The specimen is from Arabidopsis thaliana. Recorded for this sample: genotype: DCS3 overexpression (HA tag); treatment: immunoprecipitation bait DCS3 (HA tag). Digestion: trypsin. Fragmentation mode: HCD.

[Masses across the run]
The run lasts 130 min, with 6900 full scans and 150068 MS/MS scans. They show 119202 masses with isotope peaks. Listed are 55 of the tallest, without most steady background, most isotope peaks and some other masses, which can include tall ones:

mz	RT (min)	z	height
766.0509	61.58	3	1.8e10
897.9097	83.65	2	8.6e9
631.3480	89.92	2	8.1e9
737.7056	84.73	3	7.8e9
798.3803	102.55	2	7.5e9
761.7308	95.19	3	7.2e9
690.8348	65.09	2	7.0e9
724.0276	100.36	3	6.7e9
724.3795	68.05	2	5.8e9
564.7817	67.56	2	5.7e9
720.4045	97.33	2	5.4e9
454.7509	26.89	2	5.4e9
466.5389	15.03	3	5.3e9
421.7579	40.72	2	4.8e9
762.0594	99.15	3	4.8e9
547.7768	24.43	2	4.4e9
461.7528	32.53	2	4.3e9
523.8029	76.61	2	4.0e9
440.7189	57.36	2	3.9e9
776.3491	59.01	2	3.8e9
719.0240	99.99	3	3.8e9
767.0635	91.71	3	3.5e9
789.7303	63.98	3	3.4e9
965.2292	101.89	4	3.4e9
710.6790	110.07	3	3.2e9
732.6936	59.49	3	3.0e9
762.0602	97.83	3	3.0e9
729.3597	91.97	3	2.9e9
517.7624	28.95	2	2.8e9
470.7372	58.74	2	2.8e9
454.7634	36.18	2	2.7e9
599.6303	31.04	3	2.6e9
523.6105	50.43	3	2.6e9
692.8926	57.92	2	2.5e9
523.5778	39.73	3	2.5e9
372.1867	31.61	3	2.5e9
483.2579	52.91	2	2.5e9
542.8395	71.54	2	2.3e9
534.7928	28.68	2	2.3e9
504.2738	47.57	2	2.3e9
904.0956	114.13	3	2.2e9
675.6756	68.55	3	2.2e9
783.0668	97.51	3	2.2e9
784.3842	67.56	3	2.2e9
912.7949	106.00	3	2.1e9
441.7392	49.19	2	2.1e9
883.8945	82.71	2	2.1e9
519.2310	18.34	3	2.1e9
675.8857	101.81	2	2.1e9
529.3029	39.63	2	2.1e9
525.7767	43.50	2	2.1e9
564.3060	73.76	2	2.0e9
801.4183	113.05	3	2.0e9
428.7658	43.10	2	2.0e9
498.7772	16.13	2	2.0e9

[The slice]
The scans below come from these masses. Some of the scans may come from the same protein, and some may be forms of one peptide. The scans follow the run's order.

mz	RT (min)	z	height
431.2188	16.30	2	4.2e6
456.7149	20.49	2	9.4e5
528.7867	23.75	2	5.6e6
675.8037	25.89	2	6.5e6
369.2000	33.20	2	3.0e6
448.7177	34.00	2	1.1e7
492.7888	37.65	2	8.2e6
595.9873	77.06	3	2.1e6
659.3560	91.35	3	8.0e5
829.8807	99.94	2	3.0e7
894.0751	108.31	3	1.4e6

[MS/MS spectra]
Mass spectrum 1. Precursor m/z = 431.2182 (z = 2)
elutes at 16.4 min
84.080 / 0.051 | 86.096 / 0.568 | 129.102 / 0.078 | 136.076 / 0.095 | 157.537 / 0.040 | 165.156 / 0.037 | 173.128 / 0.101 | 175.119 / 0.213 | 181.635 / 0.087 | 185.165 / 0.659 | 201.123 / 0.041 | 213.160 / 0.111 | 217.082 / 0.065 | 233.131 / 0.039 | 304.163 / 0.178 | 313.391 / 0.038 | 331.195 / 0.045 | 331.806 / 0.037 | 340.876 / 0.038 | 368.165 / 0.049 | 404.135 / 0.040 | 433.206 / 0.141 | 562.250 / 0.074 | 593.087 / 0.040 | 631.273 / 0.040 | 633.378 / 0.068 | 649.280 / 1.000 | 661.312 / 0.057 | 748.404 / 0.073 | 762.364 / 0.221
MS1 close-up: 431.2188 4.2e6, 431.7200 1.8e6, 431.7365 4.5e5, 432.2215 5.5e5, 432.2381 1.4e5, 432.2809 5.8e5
Sequences that fit:
* VLSEEER | 0.50
* VISEEER | 0.50
The I/L forms fit the peaks equally well.
Peak annotations (best match): 86.096 (L/I immonium), 173.128 (internal LS-CO), 175.119 (y1), 185.165 (a2), 201.123 (internal LS), 213.160 (b2), 217.082 (internal SE), 304.163 (y2), 433.206 (y3), 562.250 (y4), 631.273 (y5-H2O), 649.280 (y5), 762.364 (y6)

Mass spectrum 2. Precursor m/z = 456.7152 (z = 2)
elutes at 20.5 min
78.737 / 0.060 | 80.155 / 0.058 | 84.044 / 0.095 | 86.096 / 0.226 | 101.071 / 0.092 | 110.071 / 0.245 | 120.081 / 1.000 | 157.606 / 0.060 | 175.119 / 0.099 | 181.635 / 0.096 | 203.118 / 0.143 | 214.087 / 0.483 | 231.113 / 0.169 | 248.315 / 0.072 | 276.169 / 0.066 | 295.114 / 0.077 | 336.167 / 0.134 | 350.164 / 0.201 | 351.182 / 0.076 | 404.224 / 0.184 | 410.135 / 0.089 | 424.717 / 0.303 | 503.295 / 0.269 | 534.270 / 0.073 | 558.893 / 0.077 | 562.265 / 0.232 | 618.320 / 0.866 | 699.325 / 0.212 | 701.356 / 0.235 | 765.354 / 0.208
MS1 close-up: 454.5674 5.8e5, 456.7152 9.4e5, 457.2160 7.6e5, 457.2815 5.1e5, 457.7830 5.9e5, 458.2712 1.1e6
Sequences that fit:
* FM(ox)DVQTR | 0.99
Peak annotations: 84.044 (Q-NH3 immonium), 101.071 (Q immonium), 120.081 (F immonium), 175.119 (y1), 231.113 (b2-CH4SO), 276.169 (y2), 295.114 (b2), 404.224 (y3), 410.135 (b3), 424.717 (parent-CH4SO²⁺), 503.295 (y4), 618.320 (y5), 701.356 (y6-CH4SO), 765.354 (y6)

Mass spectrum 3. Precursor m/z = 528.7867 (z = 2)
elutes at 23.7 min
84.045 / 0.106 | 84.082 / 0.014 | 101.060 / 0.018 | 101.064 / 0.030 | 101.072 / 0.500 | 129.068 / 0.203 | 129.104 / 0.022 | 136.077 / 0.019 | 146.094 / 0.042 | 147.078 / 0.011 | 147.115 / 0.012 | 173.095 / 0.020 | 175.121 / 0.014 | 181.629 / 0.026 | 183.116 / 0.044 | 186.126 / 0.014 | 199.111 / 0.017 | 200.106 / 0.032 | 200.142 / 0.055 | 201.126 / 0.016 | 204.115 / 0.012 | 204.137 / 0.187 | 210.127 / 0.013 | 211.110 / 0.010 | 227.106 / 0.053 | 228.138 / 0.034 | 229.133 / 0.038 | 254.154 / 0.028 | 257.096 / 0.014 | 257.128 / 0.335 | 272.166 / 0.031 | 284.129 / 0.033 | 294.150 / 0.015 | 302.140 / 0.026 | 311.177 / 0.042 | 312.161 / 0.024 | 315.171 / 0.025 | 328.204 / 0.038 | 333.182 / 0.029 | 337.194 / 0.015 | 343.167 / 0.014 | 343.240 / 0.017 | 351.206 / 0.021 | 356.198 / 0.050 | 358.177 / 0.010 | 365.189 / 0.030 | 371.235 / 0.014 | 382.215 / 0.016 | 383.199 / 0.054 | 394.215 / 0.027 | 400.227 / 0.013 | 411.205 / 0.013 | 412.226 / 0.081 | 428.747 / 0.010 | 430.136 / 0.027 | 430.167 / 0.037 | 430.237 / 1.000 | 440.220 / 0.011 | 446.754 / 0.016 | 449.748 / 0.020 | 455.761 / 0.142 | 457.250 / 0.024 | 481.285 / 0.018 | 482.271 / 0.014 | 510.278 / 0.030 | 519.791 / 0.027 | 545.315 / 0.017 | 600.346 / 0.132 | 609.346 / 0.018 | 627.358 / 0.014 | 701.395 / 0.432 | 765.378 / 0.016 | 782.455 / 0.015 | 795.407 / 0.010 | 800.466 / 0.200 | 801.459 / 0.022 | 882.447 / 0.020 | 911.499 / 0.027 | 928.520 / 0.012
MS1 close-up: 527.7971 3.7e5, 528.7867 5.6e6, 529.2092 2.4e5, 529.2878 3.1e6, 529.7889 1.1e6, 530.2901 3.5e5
Sequences that fit:
* GAQVTAVPEGK | 0.99
Peak annotations: 84.045 (E-H2O immonium), 84.082 (K-NH3 immonium), 101.072 (a2), 129.068 (b2), 129.104 (y1-H2O), 147.115 (y1), 173.095 (internal TA), 183.116 (internal VT-H2O), 186.126 (y2-H2O), 199.111 (internal PE-CO), 200.106 (internal AQ), 200.142 (internal QV-CO), 201.126 (internal VT), 204.137 (y2), 227.106 (internal PE), 228.138 (internal QV), 229.133 (a3), 254.154 (internal VTA-H2O), 257.128 (b3), 272.166 (internal VTA), 284.129 (internal PEG), 315.171 (y3-H2O), 328.204 (a4), 333.182 (y3), 356.198 (b4), 371.235 (internal VTAV), 383.199 (internal VPEG), 400.227 (internal AQVT), 412.226 (y4-H2O), 430.237 (y4), 440.220 (b5-NH3), 455.761 (y9-H2O²⁺), 457.250 (b5), 510.278 (b6-H2O), 519.791 (parent-H2O²⁺), 600.346 (y6), 609.346 (b7-H2O), 627.358 (b7), 701.395 (y7), 782.455 (y8-H2O), 800.466 (y8), 911.499 (y9-NH3), 928.520 (y9)

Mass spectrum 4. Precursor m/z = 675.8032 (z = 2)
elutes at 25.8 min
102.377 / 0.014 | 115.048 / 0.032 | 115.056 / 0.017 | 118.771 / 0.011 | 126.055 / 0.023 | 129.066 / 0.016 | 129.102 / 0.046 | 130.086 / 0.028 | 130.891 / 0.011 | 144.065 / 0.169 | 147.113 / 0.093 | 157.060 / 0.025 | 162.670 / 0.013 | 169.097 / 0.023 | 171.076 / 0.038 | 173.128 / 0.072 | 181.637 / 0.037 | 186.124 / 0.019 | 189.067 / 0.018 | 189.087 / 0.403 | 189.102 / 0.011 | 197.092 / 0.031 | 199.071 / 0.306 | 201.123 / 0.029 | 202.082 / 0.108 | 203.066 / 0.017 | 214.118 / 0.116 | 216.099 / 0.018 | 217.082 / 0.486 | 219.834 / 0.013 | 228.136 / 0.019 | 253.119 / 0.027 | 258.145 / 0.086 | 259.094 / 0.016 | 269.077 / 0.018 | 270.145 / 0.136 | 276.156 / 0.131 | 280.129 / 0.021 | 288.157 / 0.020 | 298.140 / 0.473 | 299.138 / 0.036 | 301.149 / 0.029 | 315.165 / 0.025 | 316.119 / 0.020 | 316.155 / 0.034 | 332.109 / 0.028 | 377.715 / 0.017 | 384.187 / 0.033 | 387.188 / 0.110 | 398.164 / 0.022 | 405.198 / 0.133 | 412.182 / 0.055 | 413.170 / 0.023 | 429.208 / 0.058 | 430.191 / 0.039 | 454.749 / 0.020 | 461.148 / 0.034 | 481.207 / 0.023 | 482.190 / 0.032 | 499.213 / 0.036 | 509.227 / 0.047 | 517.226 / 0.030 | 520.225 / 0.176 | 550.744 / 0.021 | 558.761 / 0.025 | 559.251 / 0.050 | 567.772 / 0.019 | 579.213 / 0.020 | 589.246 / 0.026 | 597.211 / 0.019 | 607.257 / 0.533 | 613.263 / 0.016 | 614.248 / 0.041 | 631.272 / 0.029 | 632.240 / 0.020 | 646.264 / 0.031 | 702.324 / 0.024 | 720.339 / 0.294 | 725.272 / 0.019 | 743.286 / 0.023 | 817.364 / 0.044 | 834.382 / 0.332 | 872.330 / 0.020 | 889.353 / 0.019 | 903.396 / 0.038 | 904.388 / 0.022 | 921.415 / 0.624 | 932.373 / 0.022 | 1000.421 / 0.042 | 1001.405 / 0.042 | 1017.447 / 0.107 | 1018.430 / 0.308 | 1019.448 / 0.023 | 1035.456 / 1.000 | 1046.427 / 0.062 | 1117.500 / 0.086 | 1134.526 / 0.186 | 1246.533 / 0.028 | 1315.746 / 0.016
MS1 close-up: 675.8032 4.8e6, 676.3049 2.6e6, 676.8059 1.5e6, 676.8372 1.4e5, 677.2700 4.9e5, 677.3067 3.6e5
Sequences that fit:
* DTVNSNLSDEEK | 0.99
Peak annotations: 129.102 (y1-H2O), 130.086 (y1-NH3), 147.113 (y1), 173.128 (internal TV-CO), 186.124 (internal VN-CO), 189.087 (a2), 199.071 (b2-H2O), 201.123 (internal TV), 202.082 (internal NS), 203.066 (internal SD), 214.118 (internal VN), 217.082 (b2), 228.136 (internal NL), 258.145 (y2-H2O), 259.094 (internal EE), 276.156 (y2), 288.157 (a3), 298.140 (b3-H2O), 301.149 (internal VNS), 315.165 (internal TVN), 332.109 (internal SDE), 387.188 (y3-H2O), 405.198 (y3), 412.182 (b4-H2O), 413.170 (b4-NH3), 429.208 (internal NSNL), 430.191 (b4), 461.148 (internal SDEE), 499.213 (b5-H2O), 509.227 (y9-H2O²⁺), 517.226 (b5), 520.225 (y4), 558.761 (y10-H2O²⁺), 559.251 (y10-NH3²⁺), 567.772 (y10²⁺), 589.246 (y5-H2O), 607.257 (y5), 613.263 (b6-H2O), 614.248 (b6-NH3), 631.272 (b6), 702.324 (y6-H2O), 720.339 (y6), 817.364 (y7-NH3), 834.382 (y7), 903.396 (y8-H2O), 904.388 (y8-NH3), 921.415 (y8), 1017.447 (y9-H2O), 1018.430 (y9-NH3), 1035.456 (y9), 1117.500 (y10-NH3), 1134.526 (y10)

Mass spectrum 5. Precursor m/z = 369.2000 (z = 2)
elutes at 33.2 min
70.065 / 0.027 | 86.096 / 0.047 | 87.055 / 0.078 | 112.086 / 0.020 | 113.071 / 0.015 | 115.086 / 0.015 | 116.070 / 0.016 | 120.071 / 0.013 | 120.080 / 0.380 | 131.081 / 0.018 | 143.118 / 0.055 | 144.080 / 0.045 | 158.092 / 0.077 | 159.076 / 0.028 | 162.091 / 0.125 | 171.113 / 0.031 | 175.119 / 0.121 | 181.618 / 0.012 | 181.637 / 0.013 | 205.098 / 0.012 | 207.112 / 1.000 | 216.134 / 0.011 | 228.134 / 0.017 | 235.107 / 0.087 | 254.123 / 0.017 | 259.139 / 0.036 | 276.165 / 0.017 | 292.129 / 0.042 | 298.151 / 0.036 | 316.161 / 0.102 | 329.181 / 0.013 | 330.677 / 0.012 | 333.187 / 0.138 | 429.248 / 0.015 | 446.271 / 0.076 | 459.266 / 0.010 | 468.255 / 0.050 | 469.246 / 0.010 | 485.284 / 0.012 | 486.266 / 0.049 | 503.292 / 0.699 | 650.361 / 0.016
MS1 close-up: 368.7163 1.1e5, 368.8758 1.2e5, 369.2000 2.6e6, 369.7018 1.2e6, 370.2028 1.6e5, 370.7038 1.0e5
Sequences that fit:
* SFGLGTR | 0.99
Peak annotations: 86.096 (L/I immonium), 112.086 (R-NH3 immonium), 120.080 (F immonium), 131.081 (internal GT-CO), 143.118 (internal GL-CO), 158.092 (y1-NH3), 159.076 (internal GT), 171.113 (internal GL), 175.119 (y1), 205.098 (internal FG), 207.112 (a2), 228.134 (internal GLG), 235.107 (b2), 259.139 (y2-NH3), 276.165 (y2), 292.129 (b3), 316.161 (y3-NH3), 329.181 (internal GLGT), 333.187 (y3), 429.248 (y4-NH3), 446.271 (y4), 485.284 (y5-H2O), 486.266 (y5-NH3), 503.292 (y5), 650.361 (y6)

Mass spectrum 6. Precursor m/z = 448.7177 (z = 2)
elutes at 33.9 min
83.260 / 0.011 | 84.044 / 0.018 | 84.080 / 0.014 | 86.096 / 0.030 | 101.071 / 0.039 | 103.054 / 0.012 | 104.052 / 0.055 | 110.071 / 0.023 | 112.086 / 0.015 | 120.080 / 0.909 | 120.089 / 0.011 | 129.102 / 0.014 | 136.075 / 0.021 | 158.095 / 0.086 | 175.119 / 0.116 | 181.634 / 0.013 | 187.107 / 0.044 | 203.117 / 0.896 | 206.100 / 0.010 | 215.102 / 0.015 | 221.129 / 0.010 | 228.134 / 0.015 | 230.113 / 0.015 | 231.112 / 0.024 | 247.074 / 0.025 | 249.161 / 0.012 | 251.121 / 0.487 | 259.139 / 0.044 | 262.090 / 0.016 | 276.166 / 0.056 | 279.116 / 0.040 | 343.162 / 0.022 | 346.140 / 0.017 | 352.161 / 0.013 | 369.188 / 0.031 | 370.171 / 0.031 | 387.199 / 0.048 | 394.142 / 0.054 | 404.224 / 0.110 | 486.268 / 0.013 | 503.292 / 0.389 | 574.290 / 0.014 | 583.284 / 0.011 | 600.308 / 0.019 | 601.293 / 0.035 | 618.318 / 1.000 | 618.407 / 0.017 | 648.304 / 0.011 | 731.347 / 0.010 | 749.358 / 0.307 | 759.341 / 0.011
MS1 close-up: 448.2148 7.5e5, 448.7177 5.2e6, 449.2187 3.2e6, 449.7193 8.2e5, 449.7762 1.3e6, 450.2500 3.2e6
Relative to scan 2, the neutral mass is about 16.00 Da lighter. Shared peaks include that scan's y1, y2, y3, y4 and y5. Shifted by that mass: scan 2's b2 to 279.116, b3 to 394.142, y6 to 749.358.
Sequences that fit:
* FMDVQTR | 0.99
Peak annotations: 84.044 (Q-NH3 immonium), 101.071 (Q immonium), 104.052 (M immonium), 112.086 (R-NH3 immonium), 120.080 (F immonium), 175.119 (y1), 187.107 (internal DV-CO), 215.102 (internal DV), 228.134 (internal VQ), 230.113 (internal QT), 247.074 (internal MD), 251.121 (a2), 259.139 (y2-NH3), 276.166 (y2), 279.116 (b2), 343.162 (internal DVQ), 346.140 (internal MDV), 387.199 (y3-NH3), 394.142 (b3), 404.224 (y3), 486.268 (y4-NH3), 503.292 (y4), 600.308 (y5-H2O), 601.293 (y5-NH3), 618.318 (y5), 731.347 (y6-H2O), 749.358 (y6)

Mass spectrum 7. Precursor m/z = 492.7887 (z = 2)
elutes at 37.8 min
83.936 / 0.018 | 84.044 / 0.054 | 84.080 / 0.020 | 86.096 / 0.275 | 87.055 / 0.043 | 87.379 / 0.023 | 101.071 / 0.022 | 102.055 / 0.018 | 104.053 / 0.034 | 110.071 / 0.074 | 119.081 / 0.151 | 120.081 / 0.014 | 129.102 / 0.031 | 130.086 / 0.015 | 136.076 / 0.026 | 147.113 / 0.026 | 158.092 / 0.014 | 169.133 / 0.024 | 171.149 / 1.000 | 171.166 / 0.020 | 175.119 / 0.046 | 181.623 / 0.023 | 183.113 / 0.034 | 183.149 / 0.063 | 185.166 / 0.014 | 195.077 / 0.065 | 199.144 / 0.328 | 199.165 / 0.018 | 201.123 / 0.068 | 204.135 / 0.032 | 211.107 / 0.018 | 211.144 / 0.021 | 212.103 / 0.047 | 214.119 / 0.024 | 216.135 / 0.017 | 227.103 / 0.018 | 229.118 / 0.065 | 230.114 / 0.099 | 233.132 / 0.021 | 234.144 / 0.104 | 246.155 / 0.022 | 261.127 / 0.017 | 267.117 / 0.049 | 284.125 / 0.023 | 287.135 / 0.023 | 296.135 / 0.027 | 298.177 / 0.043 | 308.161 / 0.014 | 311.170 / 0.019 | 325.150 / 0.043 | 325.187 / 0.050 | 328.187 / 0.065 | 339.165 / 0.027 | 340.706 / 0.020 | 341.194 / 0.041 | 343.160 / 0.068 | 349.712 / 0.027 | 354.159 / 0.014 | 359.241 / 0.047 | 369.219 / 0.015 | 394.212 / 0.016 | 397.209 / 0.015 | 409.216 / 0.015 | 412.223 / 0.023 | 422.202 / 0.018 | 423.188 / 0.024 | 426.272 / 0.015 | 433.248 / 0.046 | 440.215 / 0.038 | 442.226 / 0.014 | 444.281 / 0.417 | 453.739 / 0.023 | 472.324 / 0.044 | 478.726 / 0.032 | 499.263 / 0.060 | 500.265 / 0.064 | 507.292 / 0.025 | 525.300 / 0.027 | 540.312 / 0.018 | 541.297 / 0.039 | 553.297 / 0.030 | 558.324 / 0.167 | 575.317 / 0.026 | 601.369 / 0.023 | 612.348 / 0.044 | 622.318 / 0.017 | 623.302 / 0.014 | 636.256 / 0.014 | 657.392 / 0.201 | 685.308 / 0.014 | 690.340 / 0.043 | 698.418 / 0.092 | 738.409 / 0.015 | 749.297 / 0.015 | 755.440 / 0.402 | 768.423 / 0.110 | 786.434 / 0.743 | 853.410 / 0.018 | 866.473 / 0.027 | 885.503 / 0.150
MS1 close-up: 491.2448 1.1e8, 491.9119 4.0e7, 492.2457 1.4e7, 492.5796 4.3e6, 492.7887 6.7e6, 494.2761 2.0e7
Sequences that fit:
* VVEVNPISK | 0.99
Peak annotations: 84.044 (E-H2O immonium), 84.080 (K-NH3 immonium), 86.096 (L/I immonium), 87.055 (N immonium), 102.055 (E immonium), 129.102 (y1-H2O), 130.086 (y1-NH3), 147.113 (y1), 171.149 (a2), 183.113 (internal IS-H2O), 183.149 (internal PI-CO), 199.144 (b2), 201.123 (internal IS), 211.107 (internal VE-H2O), 211.144 (internal PI), 212.103 (internal NP), 214.119 (internal VN), 216.135 (y2-H2O), 229.118 (internal VE), 234.144 (y2), 298.177 (internal PIS), 311.170 (internal VNP), 325.150 (internal EVN-H2O), 325.187 (internal NPI), 328.187 (b3), 343.160 (internal EVN), 426.272 (y4-H2O), 440.215 (internal EVNP), 442.226 (internal VEVN), 444.281 (y4), 540.312 (y5-H2O), 541.297 (b5), 558.324 (y5), 657.392 (y6), 768.423 (y7-H2O), 786.434 (y7), 885.503 (y8)
Probable co-eluting peptide: TQGPEILAR/2 at m/z 492.78, with 175.119 (y1), 230.114 (b2), 246.155 (y2), 287.135 (b3), 359.241 (y3), 472.324 (y4), 601.369 (y5), 698.418 (y6), 755.440 (y7)

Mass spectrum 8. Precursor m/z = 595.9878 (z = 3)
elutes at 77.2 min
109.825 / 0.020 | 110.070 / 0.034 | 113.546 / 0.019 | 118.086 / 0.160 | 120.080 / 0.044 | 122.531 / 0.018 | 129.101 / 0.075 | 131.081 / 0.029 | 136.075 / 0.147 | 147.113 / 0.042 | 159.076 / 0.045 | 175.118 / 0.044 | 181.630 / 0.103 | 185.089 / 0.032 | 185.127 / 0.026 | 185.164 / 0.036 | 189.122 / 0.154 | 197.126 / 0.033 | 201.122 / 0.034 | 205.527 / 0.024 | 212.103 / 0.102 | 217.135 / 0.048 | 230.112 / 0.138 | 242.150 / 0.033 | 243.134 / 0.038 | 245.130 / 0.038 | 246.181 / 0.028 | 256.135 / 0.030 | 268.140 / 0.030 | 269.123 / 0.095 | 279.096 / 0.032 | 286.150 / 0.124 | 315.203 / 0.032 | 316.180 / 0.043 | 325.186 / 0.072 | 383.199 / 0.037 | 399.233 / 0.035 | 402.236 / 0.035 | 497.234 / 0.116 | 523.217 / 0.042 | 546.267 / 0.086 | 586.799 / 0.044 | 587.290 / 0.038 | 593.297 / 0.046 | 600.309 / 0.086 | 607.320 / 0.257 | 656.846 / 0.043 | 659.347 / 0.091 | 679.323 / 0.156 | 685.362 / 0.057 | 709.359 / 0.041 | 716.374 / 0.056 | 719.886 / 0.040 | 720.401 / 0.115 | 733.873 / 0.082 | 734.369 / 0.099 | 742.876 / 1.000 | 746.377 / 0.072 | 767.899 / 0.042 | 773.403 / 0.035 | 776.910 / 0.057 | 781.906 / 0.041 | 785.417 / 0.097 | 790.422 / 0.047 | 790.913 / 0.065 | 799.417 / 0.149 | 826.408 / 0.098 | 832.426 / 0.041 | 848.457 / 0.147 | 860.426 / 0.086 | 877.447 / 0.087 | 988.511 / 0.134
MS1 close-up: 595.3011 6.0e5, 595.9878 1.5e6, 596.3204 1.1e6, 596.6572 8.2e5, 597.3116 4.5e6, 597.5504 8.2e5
Sequences that fit:
* ERPYLGGSKPNLGDLAV | 0.99
Peak annotations: 118.086 (y1), 136.075 (Y immonium), 185.127 (internal LA), 189.122 (y2), 212.103 (internal PN), 268.140 (b2-H2O), 269.123 (b2-NH3), 286.150 (b2), 325.186 (internal PNL), 383.199 (b3), 497.234 (internal PNLGD), 546.267 (b4), 600.309 (b11²⁺), 656.846 (b12²⁺), 659.347 (b5), 685.362 (b13²⁺), 716.374 (b6), 733.873 (b14-H2O²⁺), 734.369 (b14-NH3²⁺), 742.876 (b14²⁺), 799.417 (b15²⁺), 832.426 (a8), 860.426 (b8), 988.511 (b9)

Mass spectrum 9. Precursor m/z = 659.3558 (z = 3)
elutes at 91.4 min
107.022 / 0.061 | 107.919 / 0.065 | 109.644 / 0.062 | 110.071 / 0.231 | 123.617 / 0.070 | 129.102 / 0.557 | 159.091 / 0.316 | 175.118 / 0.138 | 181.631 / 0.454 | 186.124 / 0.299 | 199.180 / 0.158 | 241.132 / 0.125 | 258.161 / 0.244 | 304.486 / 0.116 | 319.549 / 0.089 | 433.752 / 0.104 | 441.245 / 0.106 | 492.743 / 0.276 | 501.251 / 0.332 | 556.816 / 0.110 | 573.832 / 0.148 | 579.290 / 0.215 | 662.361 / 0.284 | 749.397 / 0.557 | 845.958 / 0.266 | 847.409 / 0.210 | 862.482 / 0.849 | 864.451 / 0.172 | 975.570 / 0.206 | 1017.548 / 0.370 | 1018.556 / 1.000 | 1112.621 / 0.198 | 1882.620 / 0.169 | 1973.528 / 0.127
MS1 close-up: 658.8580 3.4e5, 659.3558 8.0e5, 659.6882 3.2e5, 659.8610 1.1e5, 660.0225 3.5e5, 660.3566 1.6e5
Sequences that fit:
* WVDNHLVHLLSPNIYR | 0.90
Peak annotations: 110.071 (H immonium), 159.091 (W immonium), 175.118 (y1), 258.161 (a2), 492.743 (b8-NH3²⁺), 501.251 (b8²⁺), 556.816 (y9²⁺), 662.361 (y5), 749.397 (y6), 845.958 (y14²⁺), 847.409 (b7-NH3), 862.482 (y7), 864.451 (b7), 975.570 (y8), 1112.621 (y9)

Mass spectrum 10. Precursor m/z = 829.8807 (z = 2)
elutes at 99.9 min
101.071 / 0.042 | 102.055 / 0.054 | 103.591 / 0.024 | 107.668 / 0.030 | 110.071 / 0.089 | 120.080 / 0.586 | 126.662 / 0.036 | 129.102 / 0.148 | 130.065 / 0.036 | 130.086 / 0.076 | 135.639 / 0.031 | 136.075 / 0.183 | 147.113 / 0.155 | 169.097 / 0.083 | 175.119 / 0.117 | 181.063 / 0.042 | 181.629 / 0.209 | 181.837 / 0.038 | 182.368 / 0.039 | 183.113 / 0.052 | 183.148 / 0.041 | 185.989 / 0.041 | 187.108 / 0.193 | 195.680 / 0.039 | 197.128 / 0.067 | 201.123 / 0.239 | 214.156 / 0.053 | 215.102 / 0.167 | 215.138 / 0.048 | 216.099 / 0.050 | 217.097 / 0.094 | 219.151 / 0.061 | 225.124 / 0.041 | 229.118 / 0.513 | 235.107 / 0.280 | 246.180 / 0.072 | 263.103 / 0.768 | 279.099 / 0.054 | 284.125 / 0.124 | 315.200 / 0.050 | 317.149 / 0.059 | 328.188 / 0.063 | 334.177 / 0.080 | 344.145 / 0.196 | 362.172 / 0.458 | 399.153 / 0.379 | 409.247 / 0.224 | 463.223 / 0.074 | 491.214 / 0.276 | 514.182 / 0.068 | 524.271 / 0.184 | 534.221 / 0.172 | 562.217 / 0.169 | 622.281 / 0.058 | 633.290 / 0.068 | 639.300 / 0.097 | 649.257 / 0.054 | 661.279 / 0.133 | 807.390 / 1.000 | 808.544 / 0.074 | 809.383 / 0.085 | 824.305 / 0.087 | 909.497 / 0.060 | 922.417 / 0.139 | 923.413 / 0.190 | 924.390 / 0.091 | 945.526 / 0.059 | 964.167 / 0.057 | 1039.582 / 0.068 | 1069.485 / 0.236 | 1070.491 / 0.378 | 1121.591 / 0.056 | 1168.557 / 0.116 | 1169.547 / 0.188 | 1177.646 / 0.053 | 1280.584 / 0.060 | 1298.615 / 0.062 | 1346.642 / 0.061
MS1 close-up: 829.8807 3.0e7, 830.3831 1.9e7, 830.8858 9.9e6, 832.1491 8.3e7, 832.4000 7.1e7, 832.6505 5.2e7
Sequences that fit:
* FDVEVFDPADDYVK | 0.99
Peak annotations: 102.055 (E immonium), 120.080 (F immonium), 129.102 (y1-H2O), 130.086 (y1-NH3), 136.075 (Y immonium), 147.113 (y1), 169.097 (internal PA), 187.108 (internal DV-CO), 201.123 (internal VE-CO), 215.102 (internal DV), 229.118 (internal VE), 235.107 (a2), 246.180 (y2), 263.103 (b2), 279.099 (internal DY), 284.125 (internal DPA), 328.188 (internal VEV), 334.177 (a3), 344.145 (internal DVE), 362.172 (b3), 399.153 (internal DPAD), 409.247 (y3), 463.223 (a4), 491.214 (b4), 524.271 (y4), 562.217 (internal PADDY), 639.300 (y5), 661.279 (internal PADDYV), 807.390 (y7), 922.417 (y8), 1069.485 (y9), 1168.557 (y10)

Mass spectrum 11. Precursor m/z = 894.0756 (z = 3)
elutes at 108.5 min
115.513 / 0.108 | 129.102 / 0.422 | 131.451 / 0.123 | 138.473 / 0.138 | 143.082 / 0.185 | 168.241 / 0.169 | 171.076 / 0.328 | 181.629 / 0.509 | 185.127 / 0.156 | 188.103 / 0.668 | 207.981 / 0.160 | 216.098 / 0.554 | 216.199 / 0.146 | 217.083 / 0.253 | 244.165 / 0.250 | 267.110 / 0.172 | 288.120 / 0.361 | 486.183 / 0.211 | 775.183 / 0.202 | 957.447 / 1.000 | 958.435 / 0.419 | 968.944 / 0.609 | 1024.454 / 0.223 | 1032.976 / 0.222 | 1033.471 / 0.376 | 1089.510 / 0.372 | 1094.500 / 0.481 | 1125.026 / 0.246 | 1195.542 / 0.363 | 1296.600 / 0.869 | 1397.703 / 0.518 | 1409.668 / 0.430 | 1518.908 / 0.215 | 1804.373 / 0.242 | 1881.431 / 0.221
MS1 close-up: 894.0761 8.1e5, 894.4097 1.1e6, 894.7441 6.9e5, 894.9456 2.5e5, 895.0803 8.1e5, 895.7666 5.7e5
Sequences that fit:
* NTSEALESFEYITTHGNFSFTER | 0.90
Peak annotations: 185.127 (internal AL), 188.103 (a2), 216.098 (b2), 217.083 (internal SE), 288.120 (internal SEA), 486.183 (b5-NH3), 957.447 (y8), 1024.454 (y17-NH3²⁺), 1032.976 (y17²⁺), 1033.471 (y17²⁺ isotope), 1089.510 (y18²⁺), 1094.500 (y9), 1125.026 (y19²⁺), 1195.542 (y10), 1296.600 (y11), 1409.668 (y12)

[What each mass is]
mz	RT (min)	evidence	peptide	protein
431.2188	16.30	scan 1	VLSEEER (I or L uncertain)	At2g27730
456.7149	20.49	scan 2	FM(ox)DVQTR	At1g09620
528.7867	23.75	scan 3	GAQVTAVPEGK	At1g09620
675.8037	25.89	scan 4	DTVNSNLSDEEK	GAL1
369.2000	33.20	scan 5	SFGLGTR	At1g09620
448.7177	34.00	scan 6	FMDVQTR	At1g09620
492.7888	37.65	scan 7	VVEVNPISK	MJC20.26
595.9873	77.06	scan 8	ERPYLGGSKPNLGDLAV	MJC20.26
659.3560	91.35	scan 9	WVDNHLVHLLSPNIYR	MJC20.26
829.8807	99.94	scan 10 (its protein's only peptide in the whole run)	FDVEVFDPADDYVK	At1g23190 (rests on one peptide)
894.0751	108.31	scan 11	NTSEALESFEYITTHGNFSFTER	MJC20.26

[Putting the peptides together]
- Scans 2, 3, 5 and 6: 3 peptides of Leucine--tRNA ligase, cytoplasmic (At1g09620, F4I116). These scans cover residues 579-585, 851-857 and 928-938 of its 1091 residues.
- Scans 7, 8, 9 and 11: 4 peptides of Prostaglandin E synthase 2 (MJC20.26, Q9FHX0). These scans cover residues 115-123, 176-214 and 258-274 of its 315 residues.